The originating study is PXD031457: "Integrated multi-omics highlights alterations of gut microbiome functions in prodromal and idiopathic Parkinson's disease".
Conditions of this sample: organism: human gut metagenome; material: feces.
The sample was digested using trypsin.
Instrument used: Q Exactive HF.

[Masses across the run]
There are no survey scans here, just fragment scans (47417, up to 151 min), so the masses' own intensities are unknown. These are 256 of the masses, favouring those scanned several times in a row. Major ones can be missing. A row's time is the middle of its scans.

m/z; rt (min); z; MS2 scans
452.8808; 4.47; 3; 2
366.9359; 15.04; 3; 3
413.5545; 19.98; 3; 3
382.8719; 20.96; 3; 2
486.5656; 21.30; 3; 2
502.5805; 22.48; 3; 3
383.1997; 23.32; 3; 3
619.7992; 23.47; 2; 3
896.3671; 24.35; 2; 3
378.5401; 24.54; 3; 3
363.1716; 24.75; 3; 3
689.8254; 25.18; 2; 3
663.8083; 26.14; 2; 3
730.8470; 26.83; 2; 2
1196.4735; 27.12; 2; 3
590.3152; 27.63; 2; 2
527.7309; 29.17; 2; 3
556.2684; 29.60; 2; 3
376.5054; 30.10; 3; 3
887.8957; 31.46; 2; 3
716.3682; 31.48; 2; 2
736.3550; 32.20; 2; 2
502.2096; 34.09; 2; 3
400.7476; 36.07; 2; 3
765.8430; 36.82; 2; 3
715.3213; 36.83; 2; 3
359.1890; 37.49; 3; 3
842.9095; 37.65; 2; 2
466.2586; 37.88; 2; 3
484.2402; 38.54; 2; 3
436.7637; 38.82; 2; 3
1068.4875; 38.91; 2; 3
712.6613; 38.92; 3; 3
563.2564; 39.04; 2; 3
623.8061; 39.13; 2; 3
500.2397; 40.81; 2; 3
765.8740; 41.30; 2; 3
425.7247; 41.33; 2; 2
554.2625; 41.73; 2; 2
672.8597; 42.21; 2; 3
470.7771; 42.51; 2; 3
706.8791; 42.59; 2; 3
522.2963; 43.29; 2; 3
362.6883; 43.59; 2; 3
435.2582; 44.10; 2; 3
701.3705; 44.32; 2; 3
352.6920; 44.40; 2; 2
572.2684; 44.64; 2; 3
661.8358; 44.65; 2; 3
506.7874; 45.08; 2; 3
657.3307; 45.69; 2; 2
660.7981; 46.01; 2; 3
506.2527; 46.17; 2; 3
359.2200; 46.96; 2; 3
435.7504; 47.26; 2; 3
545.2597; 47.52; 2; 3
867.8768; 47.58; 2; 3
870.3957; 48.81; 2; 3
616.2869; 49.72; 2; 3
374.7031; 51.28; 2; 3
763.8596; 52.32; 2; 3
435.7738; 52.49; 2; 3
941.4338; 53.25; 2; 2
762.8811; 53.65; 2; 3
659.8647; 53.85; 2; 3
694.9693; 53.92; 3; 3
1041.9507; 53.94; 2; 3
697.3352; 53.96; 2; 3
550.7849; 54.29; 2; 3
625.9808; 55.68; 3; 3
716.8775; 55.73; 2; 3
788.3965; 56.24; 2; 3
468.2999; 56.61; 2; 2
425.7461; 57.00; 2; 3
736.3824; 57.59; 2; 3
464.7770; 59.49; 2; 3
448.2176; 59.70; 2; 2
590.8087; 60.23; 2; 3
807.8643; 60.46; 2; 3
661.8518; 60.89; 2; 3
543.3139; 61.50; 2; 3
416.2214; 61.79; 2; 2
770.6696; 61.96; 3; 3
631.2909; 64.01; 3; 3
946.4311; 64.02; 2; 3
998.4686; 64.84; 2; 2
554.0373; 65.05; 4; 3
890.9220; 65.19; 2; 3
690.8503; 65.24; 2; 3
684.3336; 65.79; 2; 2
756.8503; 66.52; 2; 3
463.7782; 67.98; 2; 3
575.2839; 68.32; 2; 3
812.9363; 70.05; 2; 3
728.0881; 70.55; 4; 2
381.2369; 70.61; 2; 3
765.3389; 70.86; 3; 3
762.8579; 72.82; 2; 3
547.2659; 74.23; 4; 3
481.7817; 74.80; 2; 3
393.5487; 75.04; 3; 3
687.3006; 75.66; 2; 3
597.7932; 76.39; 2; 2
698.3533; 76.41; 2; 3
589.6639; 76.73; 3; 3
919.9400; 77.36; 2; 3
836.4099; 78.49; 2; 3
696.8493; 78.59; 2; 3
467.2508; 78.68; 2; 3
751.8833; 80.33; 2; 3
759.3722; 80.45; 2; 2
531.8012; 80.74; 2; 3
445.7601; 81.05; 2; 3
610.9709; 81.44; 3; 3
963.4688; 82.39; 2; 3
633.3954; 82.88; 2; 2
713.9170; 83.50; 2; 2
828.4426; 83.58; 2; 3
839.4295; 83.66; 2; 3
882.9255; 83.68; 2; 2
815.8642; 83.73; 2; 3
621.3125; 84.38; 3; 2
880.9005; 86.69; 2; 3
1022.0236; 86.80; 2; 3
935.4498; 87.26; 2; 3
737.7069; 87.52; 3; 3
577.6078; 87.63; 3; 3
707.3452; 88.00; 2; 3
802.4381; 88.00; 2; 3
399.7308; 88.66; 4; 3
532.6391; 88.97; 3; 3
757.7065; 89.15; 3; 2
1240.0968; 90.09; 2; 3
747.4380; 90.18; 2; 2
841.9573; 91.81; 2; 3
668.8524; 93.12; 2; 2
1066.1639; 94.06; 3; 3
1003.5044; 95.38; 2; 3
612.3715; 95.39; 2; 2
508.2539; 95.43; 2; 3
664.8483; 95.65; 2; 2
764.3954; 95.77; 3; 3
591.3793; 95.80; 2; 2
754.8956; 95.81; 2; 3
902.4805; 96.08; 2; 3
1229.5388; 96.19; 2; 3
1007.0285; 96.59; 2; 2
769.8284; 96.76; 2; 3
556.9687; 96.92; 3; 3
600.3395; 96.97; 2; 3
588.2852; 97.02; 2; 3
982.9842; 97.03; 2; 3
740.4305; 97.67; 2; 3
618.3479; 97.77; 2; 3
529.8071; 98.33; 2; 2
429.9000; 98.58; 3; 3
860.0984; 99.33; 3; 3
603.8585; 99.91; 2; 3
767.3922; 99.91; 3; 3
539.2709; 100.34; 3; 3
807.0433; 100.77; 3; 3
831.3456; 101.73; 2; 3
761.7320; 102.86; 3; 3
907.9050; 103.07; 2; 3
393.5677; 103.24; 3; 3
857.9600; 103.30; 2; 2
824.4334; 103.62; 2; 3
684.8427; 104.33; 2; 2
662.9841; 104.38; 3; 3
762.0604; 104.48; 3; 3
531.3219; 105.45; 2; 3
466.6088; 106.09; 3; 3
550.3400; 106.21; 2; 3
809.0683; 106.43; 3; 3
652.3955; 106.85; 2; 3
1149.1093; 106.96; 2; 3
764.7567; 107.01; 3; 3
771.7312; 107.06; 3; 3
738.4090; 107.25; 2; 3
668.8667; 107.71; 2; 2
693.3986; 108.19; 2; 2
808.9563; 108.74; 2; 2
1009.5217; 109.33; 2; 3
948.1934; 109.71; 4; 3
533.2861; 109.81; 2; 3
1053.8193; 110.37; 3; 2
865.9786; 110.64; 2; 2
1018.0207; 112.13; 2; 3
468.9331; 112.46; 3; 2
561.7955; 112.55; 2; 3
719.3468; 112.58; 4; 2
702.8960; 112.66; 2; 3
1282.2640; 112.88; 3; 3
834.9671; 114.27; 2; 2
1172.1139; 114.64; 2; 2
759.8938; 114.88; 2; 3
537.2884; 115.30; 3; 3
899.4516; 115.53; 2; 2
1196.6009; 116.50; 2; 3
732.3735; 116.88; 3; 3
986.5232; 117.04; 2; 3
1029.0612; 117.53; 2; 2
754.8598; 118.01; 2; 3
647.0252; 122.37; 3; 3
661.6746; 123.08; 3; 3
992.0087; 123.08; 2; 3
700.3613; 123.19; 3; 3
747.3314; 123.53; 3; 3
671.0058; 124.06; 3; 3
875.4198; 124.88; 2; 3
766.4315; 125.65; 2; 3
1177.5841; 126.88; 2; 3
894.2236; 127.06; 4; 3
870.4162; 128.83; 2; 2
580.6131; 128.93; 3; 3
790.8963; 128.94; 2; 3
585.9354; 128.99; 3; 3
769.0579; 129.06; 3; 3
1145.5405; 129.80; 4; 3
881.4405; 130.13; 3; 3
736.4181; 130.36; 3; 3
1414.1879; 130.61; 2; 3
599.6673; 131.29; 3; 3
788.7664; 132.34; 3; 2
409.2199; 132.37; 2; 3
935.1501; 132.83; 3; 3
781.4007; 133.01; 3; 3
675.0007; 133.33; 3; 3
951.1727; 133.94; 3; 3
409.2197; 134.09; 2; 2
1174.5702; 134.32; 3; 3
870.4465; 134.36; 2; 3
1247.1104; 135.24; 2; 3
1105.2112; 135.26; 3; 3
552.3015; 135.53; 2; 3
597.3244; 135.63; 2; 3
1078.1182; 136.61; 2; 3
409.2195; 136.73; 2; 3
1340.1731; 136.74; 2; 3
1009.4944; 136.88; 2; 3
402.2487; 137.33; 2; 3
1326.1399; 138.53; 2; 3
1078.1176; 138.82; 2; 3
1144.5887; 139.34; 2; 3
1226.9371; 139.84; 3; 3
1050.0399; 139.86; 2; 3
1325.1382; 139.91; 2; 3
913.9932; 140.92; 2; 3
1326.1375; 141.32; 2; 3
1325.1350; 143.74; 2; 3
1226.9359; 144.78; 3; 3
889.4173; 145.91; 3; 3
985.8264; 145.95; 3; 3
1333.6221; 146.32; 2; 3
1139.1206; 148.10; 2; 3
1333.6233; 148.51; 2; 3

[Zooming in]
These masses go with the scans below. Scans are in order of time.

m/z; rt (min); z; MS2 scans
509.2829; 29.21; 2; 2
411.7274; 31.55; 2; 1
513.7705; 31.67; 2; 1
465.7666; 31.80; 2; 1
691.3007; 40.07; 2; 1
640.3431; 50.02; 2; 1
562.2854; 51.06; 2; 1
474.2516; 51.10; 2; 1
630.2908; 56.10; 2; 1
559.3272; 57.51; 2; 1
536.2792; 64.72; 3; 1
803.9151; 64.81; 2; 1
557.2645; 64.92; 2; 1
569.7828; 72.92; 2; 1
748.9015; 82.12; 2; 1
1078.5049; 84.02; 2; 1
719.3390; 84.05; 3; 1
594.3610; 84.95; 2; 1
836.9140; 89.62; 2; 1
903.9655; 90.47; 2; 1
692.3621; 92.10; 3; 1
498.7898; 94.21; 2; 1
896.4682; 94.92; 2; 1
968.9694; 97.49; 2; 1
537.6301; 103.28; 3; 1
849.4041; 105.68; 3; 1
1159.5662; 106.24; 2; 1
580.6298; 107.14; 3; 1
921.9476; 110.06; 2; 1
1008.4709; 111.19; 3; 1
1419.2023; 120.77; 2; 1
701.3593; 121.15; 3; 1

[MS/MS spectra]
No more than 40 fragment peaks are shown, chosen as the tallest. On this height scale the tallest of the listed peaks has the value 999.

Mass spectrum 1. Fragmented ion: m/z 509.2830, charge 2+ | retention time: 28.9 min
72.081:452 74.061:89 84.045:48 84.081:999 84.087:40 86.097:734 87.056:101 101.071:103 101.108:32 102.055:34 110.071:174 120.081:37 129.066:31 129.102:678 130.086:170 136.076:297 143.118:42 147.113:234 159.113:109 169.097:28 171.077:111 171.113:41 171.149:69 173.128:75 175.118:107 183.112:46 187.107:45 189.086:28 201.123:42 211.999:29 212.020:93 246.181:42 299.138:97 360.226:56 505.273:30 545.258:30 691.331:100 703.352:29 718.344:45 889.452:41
Possible peptides: {"KSVDDINVK": "99%"}
Peaks accounted for: immonium V at 72.081; immonium K-NH3 at 84.081; immonium L/I at 86.097; immonium N at 87.056; a1 at 101.108; y1-H2O at 129.102; y1-NH3 at 130.086; y1 at 147.113; y2 at 246.181; y3 at 360.226; b5 at 545.258; y6 at 703.352; y8 at 889.452

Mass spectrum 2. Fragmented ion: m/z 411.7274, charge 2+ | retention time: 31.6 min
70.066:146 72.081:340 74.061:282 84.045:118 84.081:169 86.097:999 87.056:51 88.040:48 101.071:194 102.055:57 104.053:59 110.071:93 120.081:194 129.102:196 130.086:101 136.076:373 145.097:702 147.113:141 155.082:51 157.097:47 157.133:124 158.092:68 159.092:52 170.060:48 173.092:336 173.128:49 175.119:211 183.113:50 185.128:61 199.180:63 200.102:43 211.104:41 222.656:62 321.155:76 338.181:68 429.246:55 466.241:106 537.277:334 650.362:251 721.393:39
Possible peptides: {"TALAQYR": "99%"}
Peaks accounted for: a1 at 74.061; immonium Q-NH3 at 84.045; immonium L/I at 86.097; immonium Q at 101.071; immonium Y at 136.076; a2 at 145.097; b2-H2O at 155.082; internal-AL-CO at 157.133; y1-NH3 at 158.092; b2 at 173.092; y1 at 175.119; internal-AL at 185.128; internal-AQ at 200.102; y2-NH3 at 321.155; y2 at 338.181; y3 at 466.241; y4 at 537.277; y5 at 650.362; y6 at 721.393

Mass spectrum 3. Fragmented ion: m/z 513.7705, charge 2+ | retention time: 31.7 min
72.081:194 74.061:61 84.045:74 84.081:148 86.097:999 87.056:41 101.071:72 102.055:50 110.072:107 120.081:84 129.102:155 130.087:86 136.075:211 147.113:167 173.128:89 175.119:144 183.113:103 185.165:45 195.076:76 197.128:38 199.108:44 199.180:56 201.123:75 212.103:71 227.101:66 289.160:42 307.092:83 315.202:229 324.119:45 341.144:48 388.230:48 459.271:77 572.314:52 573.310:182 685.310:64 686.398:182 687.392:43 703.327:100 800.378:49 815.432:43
Possible peptides: {"NPEINAVNR": "99%"}
Peaks accounted for: immonium V at 72.081; immonium E-H2O at 84.045; immonium L/I at 86.097; a1 at 87.056; immonium E at 102.055; y1 at 175.119; b2-NH3 at 195.076; internal-PE-CO at 199.108; b2 at 212.103; internal-PE at 227.101; y2 at 289.160; b3-NH3 at 324.119; b3 at 341.144; y3 at 388.230; y4 at 459.271; y5 at 573.310; y6 at 686.398; y7 at 815.432

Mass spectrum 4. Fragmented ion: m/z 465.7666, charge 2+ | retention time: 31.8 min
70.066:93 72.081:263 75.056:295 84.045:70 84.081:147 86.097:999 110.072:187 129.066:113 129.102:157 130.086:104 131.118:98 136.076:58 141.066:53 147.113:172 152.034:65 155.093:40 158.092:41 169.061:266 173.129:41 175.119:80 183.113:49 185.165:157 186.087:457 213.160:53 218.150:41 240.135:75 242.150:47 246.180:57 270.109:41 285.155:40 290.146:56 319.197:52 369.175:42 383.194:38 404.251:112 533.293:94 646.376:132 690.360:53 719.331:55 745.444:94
Possible peptides: {"GQVLEGTVK": "99%"}
Peaks accounted for: immonium V at 72.081; immonium E-H2O at 84.045; immonium K-NH3 at 84.081; immonium L/I at 86.097; y1-H2O at 129.102; y1-NH3 at 130.086; y1 at 147.113; a2 at 158.092; b2-NH3 at 169.061; internal-VL-CO at 185.165; b2 at 186.087; internal-VL at 213.160; y2 at 246.180; b3 at 285.155; y4 at 404.251; y5 at 533.293; y6 at 646.376; y7 at 745.444

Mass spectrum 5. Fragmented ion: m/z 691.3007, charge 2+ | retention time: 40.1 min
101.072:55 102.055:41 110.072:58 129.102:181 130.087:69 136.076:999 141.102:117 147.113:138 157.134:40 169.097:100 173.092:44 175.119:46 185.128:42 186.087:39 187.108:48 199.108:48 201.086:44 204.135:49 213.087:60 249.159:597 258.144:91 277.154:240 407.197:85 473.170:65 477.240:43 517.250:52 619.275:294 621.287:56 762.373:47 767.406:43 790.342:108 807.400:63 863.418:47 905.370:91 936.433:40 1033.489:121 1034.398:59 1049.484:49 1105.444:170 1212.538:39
Possible peptides: {"YLAEDGNPDMEK": "99%"}
Peaks accounted for: immonium E at 102.055; y1-H2O at 129.102; y1-NH3 at 130.087; immonium Y at 136.076; y1 at 147.113; internal-LA-CO at 157.134; internal-AE-CO at 173.092; internal-LA at 185.128; internal-AE at 201.086; internal-PD at 213.087; a2 at 249.159; y2-H2O at 258.144; b2 at 277.154; y3 at 407.197; internal-PDME at 473.170; b4 at 477.240; y5 at 619.275; y7 at 790.342; y8 at 905.370; y9 at 1034.398; y10 at 1105.444

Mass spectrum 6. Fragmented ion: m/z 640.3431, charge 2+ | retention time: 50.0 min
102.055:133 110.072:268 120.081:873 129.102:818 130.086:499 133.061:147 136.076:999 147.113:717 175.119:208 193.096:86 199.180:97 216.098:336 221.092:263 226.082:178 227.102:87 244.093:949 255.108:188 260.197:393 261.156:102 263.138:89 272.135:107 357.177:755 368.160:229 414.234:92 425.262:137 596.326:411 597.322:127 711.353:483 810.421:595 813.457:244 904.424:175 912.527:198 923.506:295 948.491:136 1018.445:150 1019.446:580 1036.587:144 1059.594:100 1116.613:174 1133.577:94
Possible peptides: {"YGFVVRPEANK": "99%"}
Peaks accounted for: immonium E at 102.055; immonium F at 120.081; y1-H2O at 129.102; y1-NH3 at 130.086; immonium Y at 136.076; y1 at 147.113; a2 at 193.096; b2 at 221.092; y2 at 261.156; b3 at 368.160; y7 at 813.457; y8 at 912.527; b8 at 948.491; y9 at 1059.594; y10 at 1116.613; b10 at 1133.577

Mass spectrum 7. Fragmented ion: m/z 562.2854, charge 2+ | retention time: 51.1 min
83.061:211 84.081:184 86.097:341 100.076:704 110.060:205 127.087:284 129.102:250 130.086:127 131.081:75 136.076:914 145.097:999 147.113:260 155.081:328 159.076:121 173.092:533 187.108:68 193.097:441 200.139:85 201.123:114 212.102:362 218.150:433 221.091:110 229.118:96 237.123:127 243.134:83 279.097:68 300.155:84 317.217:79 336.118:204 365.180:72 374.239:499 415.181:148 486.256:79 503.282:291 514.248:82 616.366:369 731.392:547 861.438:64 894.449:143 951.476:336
Possible peptides: {"ATGYDLEGVAK": "99%"}
Peaks accounted for: immonium K-NH3 at 84.081; immonium L/I at 86.097; y1-H2O at 129.102; y1-NH3 at 130.086; internal-TG-CO at 131.081; immonium Y at 136.076; a2 at 145.097; y1 at 147.113; b2-H2O at 155.081; internal-TG at 159.076; b2 at 173.092; internal-GY-CO at 193.097; y2-H2O at 200.139; y2-NH3 at 201.123; b3-H2O at 212.102; y2 at 218.150; internal-GY at 221.091; internal-DL at 229.118; internal-LE at 243.134; internal-YD at 279.097; internal-LEG at 300.155; y3 at 317.217; internal-GYD at 336.118; y4 at 374.239; internal-DLEG at 415.181; y5-NH3 at 486.256; y5 at 503.282; y6 at 616.366; y7 at 731.392; y8 at 894.449; y9 at 951.476

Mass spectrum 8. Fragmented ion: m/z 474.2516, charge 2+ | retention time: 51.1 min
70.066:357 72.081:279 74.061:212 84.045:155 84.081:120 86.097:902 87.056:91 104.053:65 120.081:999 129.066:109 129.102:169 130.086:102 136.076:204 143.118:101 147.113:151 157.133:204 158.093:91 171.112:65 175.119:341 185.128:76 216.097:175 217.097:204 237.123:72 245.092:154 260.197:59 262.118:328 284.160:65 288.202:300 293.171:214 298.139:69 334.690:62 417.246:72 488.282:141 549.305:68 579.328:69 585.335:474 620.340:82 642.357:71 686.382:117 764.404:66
Possible peptides: {"FNTPAELR": "99%"}
Peaks accounted for: immonium P at 70.066; immonium T at 74.061; immonium E-H2O at 84.045; immonium L/I at 86.097; immonium N at 87.056; immonium F at 120.081; y1-NH3 at 158.093; y1 at 175.119; internal-NT at 216.097; b2-NH3 at 245.092; b2 at 262.118; y2 at 288.202; y5++ at 293.171; internal-PAE at 298.139; y6-H2O++ at 334.690; y3 at 417.246; y4 at 488.282; y5 at 585.335; y6 at 686.382

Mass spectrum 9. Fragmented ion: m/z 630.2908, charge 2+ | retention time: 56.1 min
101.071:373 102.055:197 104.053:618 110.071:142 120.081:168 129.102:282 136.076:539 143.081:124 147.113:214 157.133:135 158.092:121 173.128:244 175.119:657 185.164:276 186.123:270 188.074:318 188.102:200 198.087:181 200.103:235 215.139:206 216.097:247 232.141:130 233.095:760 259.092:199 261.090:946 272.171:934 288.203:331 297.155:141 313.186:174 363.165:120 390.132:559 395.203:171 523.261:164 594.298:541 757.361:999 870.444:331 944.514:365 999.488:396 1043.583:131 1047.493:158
Possible peptides: {"MEEIYAQYGR": "99%"}
Peaks accounted for: immonium Q at 101.071; immonium E at 102.055; immonium M at 104.053; immonium Y at 136.076; y1-NH3 at 158.092; y1 at 175.119; internal-AQ at 200.103; y2 at 232.141; a2 at 233.095; internal-EE at 259.092; b2 at 261.090; internal-YAQ at 363.165; b3 at 390.132; y3 at 395.203; y4 at 523.261; y5 at 594.298; y6 at 757.361; y7 at 870.444; y8 at 999.488

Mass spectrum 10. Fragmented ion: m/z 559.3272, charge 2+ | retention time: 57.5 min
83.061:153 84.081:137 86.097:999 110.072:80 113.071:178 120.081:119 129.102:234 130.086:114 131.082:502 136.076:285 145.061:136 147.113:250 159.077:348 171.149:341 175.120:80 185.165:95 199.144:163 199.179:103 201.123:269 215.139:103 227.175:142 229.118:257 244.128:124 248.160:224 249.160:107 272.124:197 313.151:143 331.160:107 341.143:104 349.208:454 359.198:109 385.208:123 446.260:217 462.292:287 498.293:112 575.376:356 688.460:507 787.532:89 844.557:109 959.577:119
Possible peptides: {"ASN(+0.98)GVIIITTK": "99%"}
Peaks accounted for: immonium K-NH3 at 84.081; immonium L/I at 86.097; y1-H2O at 129.102; y1-NH3 at 130.086; a2 at 131.082; y1 at 147.113; b2 at 159.077; internal-II-CO at 199.179; internal-IT at 215.139; internal-II at 227.175; y2 at 248.160; internal-N(+0.98)GV at 272.124; y3 at 349.208; internal-N(+0.98)GVI at 385.208; y4 at 462.292; y5 at 575.376; y6 at 688.460; y7 at 787.532; y8 at 844.557; y9 at 959.577

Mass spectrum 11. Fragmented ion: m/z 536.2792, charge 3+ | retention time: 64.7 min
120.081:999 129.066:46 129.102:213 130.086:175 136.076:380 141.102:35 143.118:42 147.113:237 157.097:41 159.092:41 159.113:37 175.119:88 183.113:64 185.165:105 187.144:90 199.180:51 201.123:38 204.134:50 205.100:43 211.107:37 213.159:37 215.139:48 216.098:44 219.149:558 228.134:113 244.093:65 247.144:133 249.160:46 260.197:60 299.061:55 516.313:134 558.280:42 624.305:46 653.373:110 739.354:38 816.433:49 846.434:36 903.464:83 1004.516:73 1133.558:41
Possible peptides: {"FVLNETSYHGAGAIK": "99%"}
Peaks accounted for: immonium F at 120.081; internal-GA at 129.066; y1-H2O at 129.102; y1-NH3 at 130.086; immonium Y at 136.076; y1 at 147.113; internal-VL-CO at 185.165; internal-VL at 213.159; internal-NE-CO at 216.098; a2 at 219.149; internal-LN at 228.134; internal-NE at 244.093; b2 at 247.144; y2 at 260.197; y6 at 516.313; y11-H2O++ at 558.280; y12++ at 624.305; y7 at 653.373; y8 at 816.433; y9 at 903.464; y10 at 1004.516; y11 at 1133.558

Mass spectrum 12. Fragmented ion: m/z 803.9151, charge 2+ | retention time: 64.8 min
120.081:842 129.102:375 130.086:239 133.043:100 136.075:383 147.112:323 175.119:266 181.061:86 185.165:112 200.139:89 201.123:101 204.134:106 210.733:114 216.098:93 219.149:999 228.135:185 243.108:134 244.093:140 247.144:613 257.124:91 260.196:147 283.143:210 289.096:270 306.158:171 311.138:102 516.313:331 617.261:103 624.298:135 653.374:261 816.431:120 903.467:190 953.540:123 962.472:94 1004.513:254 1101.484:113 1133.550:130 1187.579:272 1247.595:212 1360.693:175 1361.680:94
Same neutral mass as scan 11, in a different charge state and at about the same time. Shared peaks include that scan's y2, y6, y7, y8, y9, y10, y11 and y12++.
Possible peptides: {"FVLNETSYHGAGAIK": "99%"}
Peaks accounted for: immonium F at 120.081; y1-H2O at 129.102; y1-NH3 at 130.086; immonium Y at 136.075; y1 at 147.112; internal-LN-CO at 200.139; internal-NE-CO at 216.098; a2 at 219.149; internal-LN at 228.135; internal-NE at 244.093; b2 at 247.144; internal-GAGA at 257.124; y2 at 260.196; y6 at 516.313; y12++ at 624.298; y7 at 653.374; y8 at 816.431; y9 at 903.467; y10 at 1004.513; y11 at 1133.550; y12 at 1247.595; y13 at 1360.693

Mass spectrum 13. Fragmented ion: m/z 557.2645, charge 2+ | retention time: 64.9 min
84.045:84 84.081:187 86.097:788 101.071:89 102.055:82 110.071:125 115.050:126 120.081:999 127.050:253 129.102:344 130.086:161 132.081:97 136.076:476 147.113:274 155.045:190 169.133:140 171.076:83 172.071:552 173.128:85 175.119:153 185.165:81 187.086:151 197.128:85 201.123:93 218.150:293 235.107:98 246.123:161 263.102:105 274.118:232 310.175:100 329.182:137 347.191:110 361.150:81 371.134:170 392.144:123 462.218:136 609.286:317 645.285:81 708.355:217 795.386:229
Possible peptides: {"GNFSVFDEAK": "99%"}
Peaks accounted for: immonium E-H2O at 84.045; immonium K-NH3 at 84.081; immonium E at 102.055; immonium F at 120.081; y1-H2O at 129.102; y1-NH3 at 130.086; y1 at 147.113; b2-NH3 at 155.045; b2 at 172.071; y2-NH3 at 201.123; y2 at 218.150; internal-FS at 235.107; internal-FD at 263.102; y3-H2O at 329.182; y3 at 347.191; internal-FDE at 392.144; y4 at 462.218; y5 at 609.286; y6 at 708.355; y7 at 795.386

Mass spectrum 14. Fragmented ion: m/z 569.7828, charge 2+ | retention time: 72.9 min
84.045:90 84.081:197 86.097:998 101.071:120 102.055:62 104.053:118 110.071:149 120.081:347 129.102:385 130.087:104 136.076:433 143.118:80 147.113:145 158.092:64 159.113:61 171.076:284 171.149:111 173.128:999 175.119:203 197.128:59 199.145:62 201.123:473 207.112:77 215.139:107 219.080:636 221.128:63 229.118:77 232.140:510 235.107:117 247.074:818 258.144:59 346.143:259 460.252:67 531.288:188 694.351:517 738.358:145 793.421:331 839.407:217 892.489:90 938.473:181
Possible peptides: {"DMVVYALDGR": "99%"}
Peaks accounted for: immonium L/I at 86.097; immonium M at 104.053; immonium Y at 136.076; y1-NH3 at 158.092; internal-VV-CO at 171.149; y1 at 175.119; internal-VV at 199.145; internal-LD-CO at 201.123; internal-YA-CO at 207.112; a2 at 219.080; internal-LD at 229.118; y2 at 232.140; internal-YA at 235.107; b2 at 247.074; b3 at 346.143; y4 at 460.252; y5 at 531.288; y6 at 694.351; y7 at 793.421; y8 at 892.489

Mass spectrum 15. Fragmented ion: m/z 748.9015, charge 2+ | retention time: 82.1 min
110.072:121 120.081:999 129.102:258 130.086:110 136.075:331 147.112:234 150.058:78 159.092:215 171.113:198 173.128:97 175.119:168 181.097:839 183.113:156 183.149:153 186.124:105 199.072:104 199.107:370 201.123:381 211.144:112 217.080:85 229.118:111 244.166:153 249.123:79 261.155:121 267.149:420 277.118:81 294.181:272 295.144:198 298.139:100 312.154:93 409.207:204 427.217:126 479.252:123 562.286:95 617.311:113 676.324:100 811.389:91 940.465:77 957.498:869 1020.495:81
Possible peptides: {"DLPTLPIANSDNVK": "90%"}
Peaks accounted for: y1-H2O at 129.102; y1-NH3 at 130.086; y1 at 147.112; a2 at 201.123; b2 at 229.118; b4-H2O at 409.207; b4 at 427.217; y9++ at 479.252; y5 at 562.286; y6 at 676.324; y9-NH3 at 940.465; y9 at 957.498

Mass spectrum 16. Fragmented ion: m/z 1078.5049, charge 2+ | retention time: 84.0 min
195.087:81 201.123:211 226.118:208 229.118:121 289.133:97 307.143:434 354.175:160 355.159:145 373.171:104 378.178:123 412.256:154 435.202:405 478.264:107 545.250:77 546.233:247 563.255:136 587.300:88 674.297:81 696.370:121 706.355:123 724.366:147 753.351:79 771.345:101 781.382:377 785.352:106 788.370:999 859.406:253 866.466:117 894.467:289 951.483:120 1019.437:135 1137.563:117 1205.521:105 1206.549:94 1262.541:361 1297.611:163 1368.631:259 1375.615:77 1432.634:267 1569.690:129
Possible peptides: {"DISGLTHGIGWC(+57.02)APQQGAC(+57.02)K": "99%"}
Peaks accounted for: internal-HG at 195.087; a2 at 201.123; internal-PQ at 226.118; b2 at 229.118; y2-H2O at 289.133; y2 at 307.143; internal-PQQ at 354.175; b4-H2O at 355.159; b4 at 373.171; y3 at 378.178; y4 at 435.202; y5-NH3 at 546.233; y5 at 563.255; b6 at 587.300; y6-NH3 at 674.297; a7 at 696.370; b7-H2O at 706.355; b7 at 724.366; y7-NH3 at 771.345; b8 at 781.382; y14++ at 785.352; y7 at 788.370; y8 at 859.406; a9 at 866.466; b9 at 894.467; b10 at 951.483; y9 at 1019.437; b11 at 1137.563; y10 at 1205.521; y11 at 1262.541; b12 at 1297.611; b13 at 1368.631; y12 at 1375.615; y13 at 1432.634; y14 at 1569.690

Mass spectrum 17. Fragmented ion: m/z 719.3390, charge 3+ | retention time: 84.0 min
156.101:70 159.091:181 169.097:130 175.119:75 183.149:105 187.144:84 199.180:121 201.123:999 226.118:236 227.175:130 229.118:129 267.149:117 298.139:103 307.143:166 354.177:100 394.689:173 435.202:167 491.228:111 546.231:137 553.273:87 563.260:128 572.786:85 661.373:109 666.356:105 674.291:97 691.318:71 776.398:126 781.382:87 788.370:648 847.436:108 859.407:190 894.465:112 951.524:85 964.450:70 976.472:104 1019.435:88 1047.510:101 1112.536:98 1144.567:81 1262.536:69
The same neutral mass as scan 16, in a different charge state and at about the same time. Recurring here: scan 16's b9, y2, y4, y5, y7, y8, y9 and y11.
Possible peptides: {"DISGLTHGIGWC(+57.02)APQQGAC(+57.02)K": "99%"}
Peaks accounted for: immonium W at 159.091; internal-AP at 169.097; a2 at 201.123; internal-PQ at 226.118; b2 at 229.118; b3-H2O at 298.139; y2 at 307.143; internal-PQQ at 354.177; y7++ at 394.689; y4 at 435.202; y5-NH3 at 546.231; y5 at 563.260; y6-NH3 at 674.291; y6 at 691.318; b8 at 781.382; y7 at 788.370; y8 at 859.407; b9 at 894.465; y18++ at 964.450; y9 at 1019.435; y11 at 1262.536

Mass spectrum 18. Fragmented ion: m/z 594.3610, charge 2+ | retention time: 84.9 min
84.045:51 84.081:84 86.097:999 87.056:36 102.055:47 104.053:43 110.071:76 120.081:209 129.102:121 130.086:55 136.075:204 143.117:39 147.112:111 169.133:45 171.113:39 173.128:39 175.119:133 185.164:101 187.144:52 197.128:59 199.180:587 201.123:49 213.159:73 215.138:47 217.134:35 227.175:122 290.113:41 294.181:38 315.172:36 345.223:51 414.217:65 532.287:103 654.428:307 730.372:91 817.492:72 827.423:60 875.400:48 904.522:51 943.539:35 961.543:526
Possible peptides: {"LIGSYPVIGIR": "99%"}
Peaks accounted for: immonium L/I at 86.097; immonium Y at 136.075; internal-IG-CO at 143.117; internal-PV-CO at 169.133; internal-IG at 171.113; y1 at 175.119; internal-VI-CO at 185.164; internal-PV at 197.128; a2 at 199.180; internal-VI at 213.159; b2 at 227.175; y3 at 345.223; y6 at 654.428; y7 at 817.492; y8 at 904.522; y9-H2O at 943.539; y9 at 961.543

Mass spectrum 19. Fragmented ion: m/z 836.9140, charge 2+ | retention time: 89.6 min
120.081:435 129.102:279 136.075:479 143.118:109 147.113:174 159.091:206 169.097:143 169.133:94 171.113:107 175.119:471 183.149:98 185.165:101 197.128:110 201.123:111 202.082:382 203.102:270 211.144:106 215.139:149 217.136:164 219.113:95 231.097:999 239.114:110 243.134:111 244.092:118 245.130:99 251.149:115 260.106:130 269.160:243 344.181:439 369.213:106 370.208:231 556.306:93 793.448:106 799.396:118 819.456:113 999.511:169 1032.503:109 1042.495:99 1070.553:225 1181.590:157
Possible peptides: {"TELMQASLDQSVTHL": "99%"}
Peaks accounted for: a2 at 203.102; b2 at 231.097; y2-H2O at 251.149; y2 at 269.160; b3 at 344.181; y3 at 370.208; y5 at 556.306; y7 at 799.396; y9 at 999.511; y10 at 1070.553; y11-NH3 at 1181.590

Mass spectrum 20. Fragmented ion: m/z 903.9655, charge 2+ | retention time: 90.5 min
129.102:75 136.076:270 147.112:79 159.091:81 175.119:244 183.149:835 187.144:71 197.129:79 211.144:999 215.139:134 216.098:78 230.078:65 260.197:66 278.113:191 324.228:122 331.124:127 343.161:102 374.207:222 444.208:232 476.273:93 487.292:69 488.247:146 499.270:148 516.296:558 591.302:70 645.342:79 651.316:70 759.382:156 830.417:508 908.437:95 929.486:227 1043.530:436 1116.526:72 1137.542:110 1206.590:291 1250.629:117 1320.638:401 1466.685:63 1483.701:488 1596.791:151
Possible peptides: {"IPIYNYNVANEPMLR": "99%"}
Peaks accounted for: immonium Y at 136.076; y1 at 175.119; a2 at 183.149; b2 at 211.144; internal-YN at 278.113; b3 at 324.228; internal-PIY at 374.207; b4 at 487.292; internal-PIYN at 488.247; y4-NH3 at 499.270; y4 at 516.296; y5 at 645.342; internal-PIYNY at 651.316; y6 at 759.382; y7 at 830.417; y8 at 929.486; y9 at 1043.530; y10 at 1206.590; y11 at 1320.638; y12-NH3 at 1466.685; y12 at 1483.701; y13 at 1596.791

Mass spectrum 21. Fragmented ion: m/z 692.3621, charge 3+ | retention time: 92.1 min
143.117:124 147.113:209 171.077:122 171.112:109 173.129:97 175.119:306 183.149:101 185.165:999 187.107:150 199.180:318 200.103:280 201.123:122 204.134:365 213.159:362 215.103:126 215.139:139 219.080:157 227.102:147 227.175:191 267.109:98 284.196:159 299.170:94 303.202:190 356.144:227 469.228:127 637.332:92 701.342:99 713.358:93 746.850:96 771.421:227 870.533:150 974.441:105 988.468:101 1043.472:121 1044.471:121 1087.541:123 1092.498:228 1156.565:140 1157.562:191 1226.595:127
Possible peptides: {"VILSGIHEYYEPEELVGK": "90%"}
Peaks accounted for: y1 at 147.113; a2 at 185.165; y2-NH3 at 187.107; y2 at 204.134; b2 at 213.159; y3 at 303.202; internal-EPE at 356.144; internal-PEEL at 469.228; y12++ at 746.850; y7 at 771.421; y10 at 1226.595

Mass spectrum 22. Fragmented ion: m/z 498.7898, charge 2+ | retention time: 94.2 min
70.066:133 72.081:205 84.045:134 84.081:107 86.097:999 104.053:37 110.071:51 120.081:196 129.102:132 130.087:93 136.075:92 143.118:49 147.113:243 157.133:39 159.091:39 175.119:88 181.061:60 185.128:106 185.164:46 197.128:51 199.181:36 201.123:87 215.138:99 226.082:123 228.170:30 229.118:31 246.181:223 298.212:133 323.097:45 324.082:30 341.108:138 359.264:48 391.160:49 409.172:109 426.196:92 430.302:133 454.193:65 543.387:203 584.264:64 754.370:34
Possible peptides: {"(-17.03)-QNDILAIVK": "99%"}
Peaks accounted for: immonium V at 72.081; a1 at 84.045; immonium K-NH3 at 84.081; immonium L/I at 86.097; y1-H2O at 129.102; y1-NH3 at 130.087; y1 at 147.113; internal-LA-CO at 157.133; internal-LA at 185.128; internal-DI-CO at 201.123; b2 at 226.082; y2-H2O at 228.170; internal-DI at 229.118; y2 at 246.181; internal-ILA at 298.212; b3-H2O at 323.097; b3-NH3 at 324.082; b3 at 341.108; y3 at 359.264; a4 at 426.196; y4 at 430.302; b4 at 454.193; y5 at 543.387

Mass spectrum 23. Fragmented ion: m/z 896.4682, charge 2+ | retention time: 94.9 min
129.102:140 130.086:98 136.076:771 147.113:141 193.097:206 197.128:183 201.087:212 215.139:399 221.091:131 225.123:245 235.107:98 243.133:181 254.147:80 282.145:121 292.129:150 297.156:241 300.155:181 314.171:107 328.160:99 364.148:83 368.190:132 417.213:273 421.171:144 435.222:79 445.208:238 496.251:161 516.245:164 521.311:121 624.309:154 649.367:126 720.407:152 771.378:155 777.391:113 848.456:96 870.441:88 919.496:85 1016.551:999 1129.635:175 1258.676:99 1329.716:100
Possible peptides: {"EIGYAELPAQAQQFVK": "99%"}
Peaks accounted for: y1-H2O at 129.102; y1-NH3 at 130.086; immonium Y at 136.076; y1 at 147.113; internal-GY-CO at 193.097; internal-AE at 201.087; a2 at 215.139; internal-GY at 221.091; b2-H2O at 225.123; internal-YA at 235.107; b2 at 243.133; b3-H2O at 282.145; internal-GYA at 292.129; internal-PAQ at 297.156; b3 at 300.155; internal-AEL at 314.171; internal-QAQ at 328.160; internal-YAE at 364.148; internal-PAQA at 368.190; internal-GYAE at 421.171; b4-H2O at 445.208; internal-PAQAQ at 496.251; b5-H2O at 516.245; y4 at 521.311; internal-PAQAQQ at 624.309; y5 at 649.367; y6 at 720.407; y7 at 848.456; y8 at 919.496; y9 at 1016.551; y10 at 1129.635; y11 at 1258.676; y12 at 1329.716

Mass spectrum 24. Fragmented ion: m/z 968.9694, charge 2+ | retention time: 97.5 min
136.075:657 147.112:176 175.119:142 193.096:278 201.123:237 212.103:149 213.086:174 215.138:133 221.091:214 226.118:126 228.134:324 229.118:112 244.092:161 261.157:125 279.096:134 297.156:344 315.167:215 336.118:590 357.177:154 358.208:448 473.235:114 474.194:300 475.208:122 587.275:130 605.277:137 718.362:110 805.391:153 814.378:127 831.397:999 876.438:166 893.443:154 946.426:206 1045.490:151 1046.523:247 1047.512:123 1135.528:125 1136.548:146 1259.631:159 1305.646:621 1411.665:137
Possible peptides: no reliable match

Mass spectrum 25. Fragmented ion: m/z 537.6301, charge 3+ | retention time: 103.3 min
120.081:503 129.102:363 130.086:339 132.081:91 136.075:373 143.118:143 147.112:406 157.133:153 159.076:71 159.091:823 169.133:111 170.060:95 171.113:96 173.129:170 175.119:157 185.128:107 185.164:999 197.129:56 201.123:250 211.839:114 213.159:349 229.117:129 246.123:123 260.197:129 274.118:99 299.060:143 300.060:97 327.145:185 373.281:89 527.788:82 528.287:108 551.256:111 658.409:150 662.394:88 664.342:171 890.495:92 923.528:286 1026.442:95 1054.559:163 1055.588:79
Possible peptides: {"LTTDEKQHVADLIK": "90%"}
Peaks accounted for: y1-H2O at 129.102; y1-NH3 at 130.086; y1 at 147.112; b2-H2O at 197.129; y2 at 260.197; y3 at 373.281; y6 at 658.409; y8 at 923.528

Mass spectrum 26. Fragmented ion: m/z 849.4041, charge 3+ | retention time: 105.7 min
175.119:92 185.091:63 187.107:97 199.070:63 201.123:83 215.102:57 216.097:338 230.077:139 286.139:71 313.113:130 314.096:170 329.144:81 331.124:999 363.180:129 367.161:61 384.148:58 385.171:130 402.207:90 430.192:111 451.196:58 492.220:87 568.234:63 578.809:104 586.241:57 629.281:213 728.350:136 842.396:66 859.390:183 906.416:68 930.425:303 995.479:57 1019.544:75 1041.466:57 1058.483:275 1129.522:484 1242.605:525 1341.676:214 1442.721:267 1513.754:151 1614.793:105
Possible peptides: {"TNDVAGDGTTTATVLAQAMVHEGMR": "99%"}
Peaks accounted for: y1 at 175.119; internal-DV-CO at 187.107; b2-NH3 at 199.070; internal-TV at 201.123; internal-DV at 215.102; b2 at 216.097; internal-ND at 230.077; internal-DVA at 286.139; b3-H2O at 313.113; b3-NH3 at 314.096; internal-NDV at 329.144; b3 at 331.124; y3 at 363.180; b4 at 430.192; y4 at 492.220; y5 at 629.281; y6 at 728.350; y7 at 859.390; y8 at 930.425; y9-NH3 at 1041.466; y9 at 1058.483; y10 at 1129.522; y11 at 1242.605; y12 at 1341.676; y13 at 1442.721; y14 at 1513.754; y15 at 1614.793

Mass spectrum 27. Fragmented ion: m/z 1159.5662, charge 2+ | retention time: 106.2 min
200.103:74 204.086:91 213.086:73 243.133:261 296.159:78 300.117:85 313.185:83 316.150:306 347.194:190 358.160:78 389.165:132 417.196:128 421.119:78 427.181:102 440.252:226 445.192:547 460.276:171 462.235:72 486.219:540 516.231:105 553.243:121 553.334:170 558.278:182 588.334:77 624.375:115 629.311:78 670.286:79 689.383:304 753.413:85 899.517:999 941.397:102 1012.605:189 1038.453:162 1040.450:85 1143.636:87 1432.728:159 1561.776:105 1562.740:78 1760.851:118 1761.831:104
Possible peptides: {"SDIEIAQEC(+57.02)EMLPITQIAEK": "99%"}
Peaks accounted for: internal-AQ at 200.103; internal-IE at 243.133; internal-IAQ at 313.185; b3 at 316.150; y3 at 347.194; internal-DIE at 358.160; a4 at 417.196; internal-C(+57.02)EM at 421.119; b4-H2O at 427.181; internal-PITQ at 440.252; b4 at 445.192; y4 at 460.276; internal-PITQI at 553.334; b5 at 558.278; y5 at 588.334; internal-PITQIA at 624.375; b6 at 629.311; y6 at 689.383; y8 at 899.517; y9 at 1012.605; y10 at 1143.636; y12 at 1432.728; y13 at 1561.776; y15 at 1760.851

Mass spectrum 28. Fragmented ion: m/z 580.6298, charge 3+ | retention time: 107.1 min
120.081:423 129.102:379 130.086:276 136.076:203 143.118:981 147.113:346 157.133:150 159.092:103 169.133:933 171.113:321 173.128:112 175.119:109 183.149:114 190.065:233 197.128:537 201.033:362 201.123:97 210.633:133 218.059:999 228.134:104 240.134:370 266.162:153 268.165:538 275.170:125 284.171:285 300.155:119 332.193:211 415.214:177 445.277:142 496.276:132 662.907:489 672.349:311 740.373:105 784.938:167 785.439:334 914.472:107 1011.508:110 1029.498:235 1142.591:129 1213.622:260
Possible peptides: {"GC(+57.02)LPVALDELGTVMHK": "99%"}
Peaks accounted for: y1-H2O at 129.102; y1-NH3 at 130.086; y1 at 147.113; a2 at 190.065; b2 at 218.059; y2-H2O at 266.162; internal-PVA at 268.165; y2 at 284.171; internal-ALD at 300.155; y3 at 415.214; internal-PVALD at 496.276; y6 at 672.349; y7 at 785.439; y8 at 914.472; y9 at 1029.498; y10 at 1142.591; y11 at 1213.622

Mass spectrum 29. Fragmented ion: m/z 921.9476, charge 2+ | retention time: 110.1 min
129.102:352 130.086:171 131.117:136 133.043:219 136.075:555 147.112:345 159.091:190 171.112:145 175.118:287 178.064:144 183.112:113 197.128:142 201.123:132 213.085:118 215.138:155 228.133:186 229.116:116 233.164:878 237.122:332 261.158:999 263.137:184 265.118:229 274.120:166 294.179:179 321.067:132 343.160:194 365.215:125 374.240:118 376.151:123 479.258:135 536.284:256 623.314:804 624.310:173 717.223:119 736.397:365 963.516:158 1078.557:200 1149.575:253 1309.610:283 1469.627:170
Possible peptides: {"LFLC(+57.02)C(+57.02)ADNLISGNAFK": "99%"}
Peaks accounted for: y1-H2O at 129.102; y1-NH3 at 130.086; immonium C(cam) at 133.043; y1 at 147.112; internal-IS-H2O at 183.112; internal-IS at 201.123; internal-NL at 228.133; a2 at 233.164; b2 at 261.158; internal-LC(+57.02) at 274.120; y2 at 294.179; internal-C(+57.02)C(+57.02) at 321.067; internal-DNL at 343.160; y3 at 365.215; b3 at 374.240; y4 at 479.258; y5 at 536.284; y6 at 623.314; y7 at 736.397; y9 at 963.516; y10 at 1078.557; y11 at 1149.575; y12 at 1309.610; y13 at 1469.627

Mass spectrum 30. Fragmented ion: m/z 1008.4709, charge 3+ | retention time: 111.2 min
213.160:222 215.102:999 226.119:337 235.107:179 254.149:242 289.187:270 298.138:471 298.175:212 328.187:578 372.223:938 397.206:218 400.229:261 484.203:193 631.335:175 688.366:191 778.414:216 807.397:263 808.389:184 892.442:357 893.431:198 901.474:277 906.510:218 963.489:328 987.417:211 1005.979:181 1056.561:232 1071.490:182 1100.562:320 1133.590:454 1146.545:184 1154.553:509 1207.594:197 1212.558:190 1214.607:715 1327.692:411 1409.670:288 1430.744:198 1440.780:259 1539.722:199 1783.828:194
Possible peptides: unknown

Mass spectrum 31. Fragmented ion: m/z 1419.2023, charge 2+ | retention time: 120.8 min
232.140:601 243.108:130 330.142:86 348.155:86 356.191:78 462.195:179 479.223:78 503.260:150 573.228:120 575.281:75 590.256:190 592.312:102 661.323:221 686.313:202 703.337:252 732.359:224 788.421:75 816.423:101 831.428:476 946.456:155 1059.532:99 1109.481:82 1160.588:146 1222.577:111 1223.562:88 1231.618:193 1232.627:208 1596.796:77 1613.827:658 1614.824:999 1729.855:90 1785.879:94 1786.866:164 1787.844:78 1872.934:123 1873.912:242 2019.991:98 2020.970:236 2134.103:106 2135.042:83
Possible peptides: {"IPSYNQLFSGDPVWATLDVAGTGVDGR with an M+2 precursor": "99%"}
Peaks accounted for: y2 at 232.140; internal-NQ at 243.108; y3-NH3 at 330.142; internal-PSY at 348.155; internal-NQL at 356.191; internal-PSYN at 462.195; y5 at 503.260; b5 at 575.281; internal-PSYNQ at 590.256; y7 at 661.323; b6-NH3 at 686.313; b6 at 703.337; y8 at 732.359; b7 at 816.423; y9 at 831.428; y10 at 946.456; y11 at 1059.532; y12 at 1160.588; b11 at 1222.577; y13 at 1231.618; y13 isotope at 1232.627; y16-NH3 at 1596.796; y16 at 1613.827; y16 isotope at 1614.824; y18 at 1785.879; y19 at 1872.934; y20 at 2019.991

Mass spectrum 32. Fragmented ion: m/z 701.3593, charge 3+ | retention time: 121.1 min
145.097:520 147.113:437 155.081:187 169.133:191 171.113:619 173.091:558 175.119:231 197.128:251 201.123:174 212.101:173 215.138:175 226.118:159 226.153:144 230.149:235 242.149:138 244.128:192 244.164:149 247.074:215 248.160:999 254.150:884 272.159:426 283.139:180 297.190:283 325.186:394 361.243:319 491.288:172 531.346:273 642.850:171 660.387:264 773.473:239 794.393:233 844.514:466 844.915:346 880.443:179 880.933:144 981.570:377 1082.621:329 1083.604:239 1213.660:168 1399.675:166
Possible peptides: {"GLTAATGMDAMTHAIEGLITK": "99%"}
Peaks accounted for: internal-TA-CO at 145.097; y1 at 147.113; internal-TA-H2O at 155.081; b2 at 171.113; internal-TA at 173.091; internal-LT-H2O at 197.128; internal-LT at 215.138; internal-TAA-H2O at 226.118; y2-H2O at 230.149; internal-TAA at 244.128; a3 at 244.164; internal-MD at 247.074; y2 at 248.160; b3-H2O at 254.150; b3 at 272.159; b4-H2O at 325.186; y3 at 361.243; y9++ at 491.288; y5 at 531.346; y12++ at 642.850; y6 at 660.387; y7 at 773.473; y15++ at 794.393; y8 at 844.514; y16++ at 844.915; y17++ at 880.443; y9 at 981.570; y10 at 1082.621; y11 at 1213.660

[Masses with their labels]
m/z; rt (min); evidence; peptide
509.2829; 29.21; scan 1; KSVDDINVK
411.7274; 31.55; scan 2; TALAQYR
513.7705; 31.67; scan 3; NPEINAVNR
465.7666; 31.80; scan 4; GQVLEGTVK
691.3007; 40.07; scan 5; YLAEDGNPDMEK
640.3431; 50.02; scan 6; YGFVVRPEANK
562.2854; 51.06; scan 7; ATGYDLEGVAK
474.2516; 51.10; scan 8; FNTPAELR
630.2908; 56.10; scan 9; MEEIYAQYGR
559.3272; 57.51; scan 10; ASN(+0.98)GVIIITTK
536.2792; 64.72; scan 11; FVLNETSYHGAGAIK
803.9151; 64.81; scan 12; FVLNETSYHGAGAIK
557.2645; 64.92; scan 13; GNFSVFDEAK
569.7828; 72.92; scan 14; DMVVYALDGR
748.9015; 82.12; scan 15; DLPTLPIANSDNVK
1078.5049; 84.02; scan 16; DISGLTHGIGWC(+57.02)APQQGAC(+57.02)K
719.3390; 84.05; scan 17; DISGLTHGIGWC(+57.02)APQQGAC(+57.02)K
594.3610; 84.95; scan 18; LIGSYPVIGIR
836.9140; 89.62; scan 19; TELMQASLDQSVTHL
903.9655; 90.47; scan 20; IPIYNYNVANEPMLR
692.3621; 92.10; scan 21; VILSGIHEYYEPEELVGK
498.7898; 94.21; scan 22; (-17.03)-QNDILAIVK
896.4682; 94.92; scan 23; EIGYAELPAQAQQFVK
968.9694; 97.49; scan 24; not assigned
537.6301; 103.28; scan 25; LTTDEKQHVADLIK
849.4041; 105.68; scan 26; TNDVAGDGTTTATVLAQAMVHEGMR
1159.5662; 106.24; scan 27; SDIEIAQEC(+57.02)EMLPITQIAEK
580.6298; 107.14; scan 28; GC(+57.02)LPVALDELGTVMHK
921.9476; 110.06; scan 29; LFLC(+57.02)C(+57.02)ADNLISGNAFK
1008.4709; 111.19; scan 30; not assigned
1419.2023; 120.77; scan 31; IPSYNQLFSGDPVWATLDVAGTGVDGR with an M+2 precursor
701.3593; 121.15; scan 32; GLTAATGMDAMTHAIEGLITK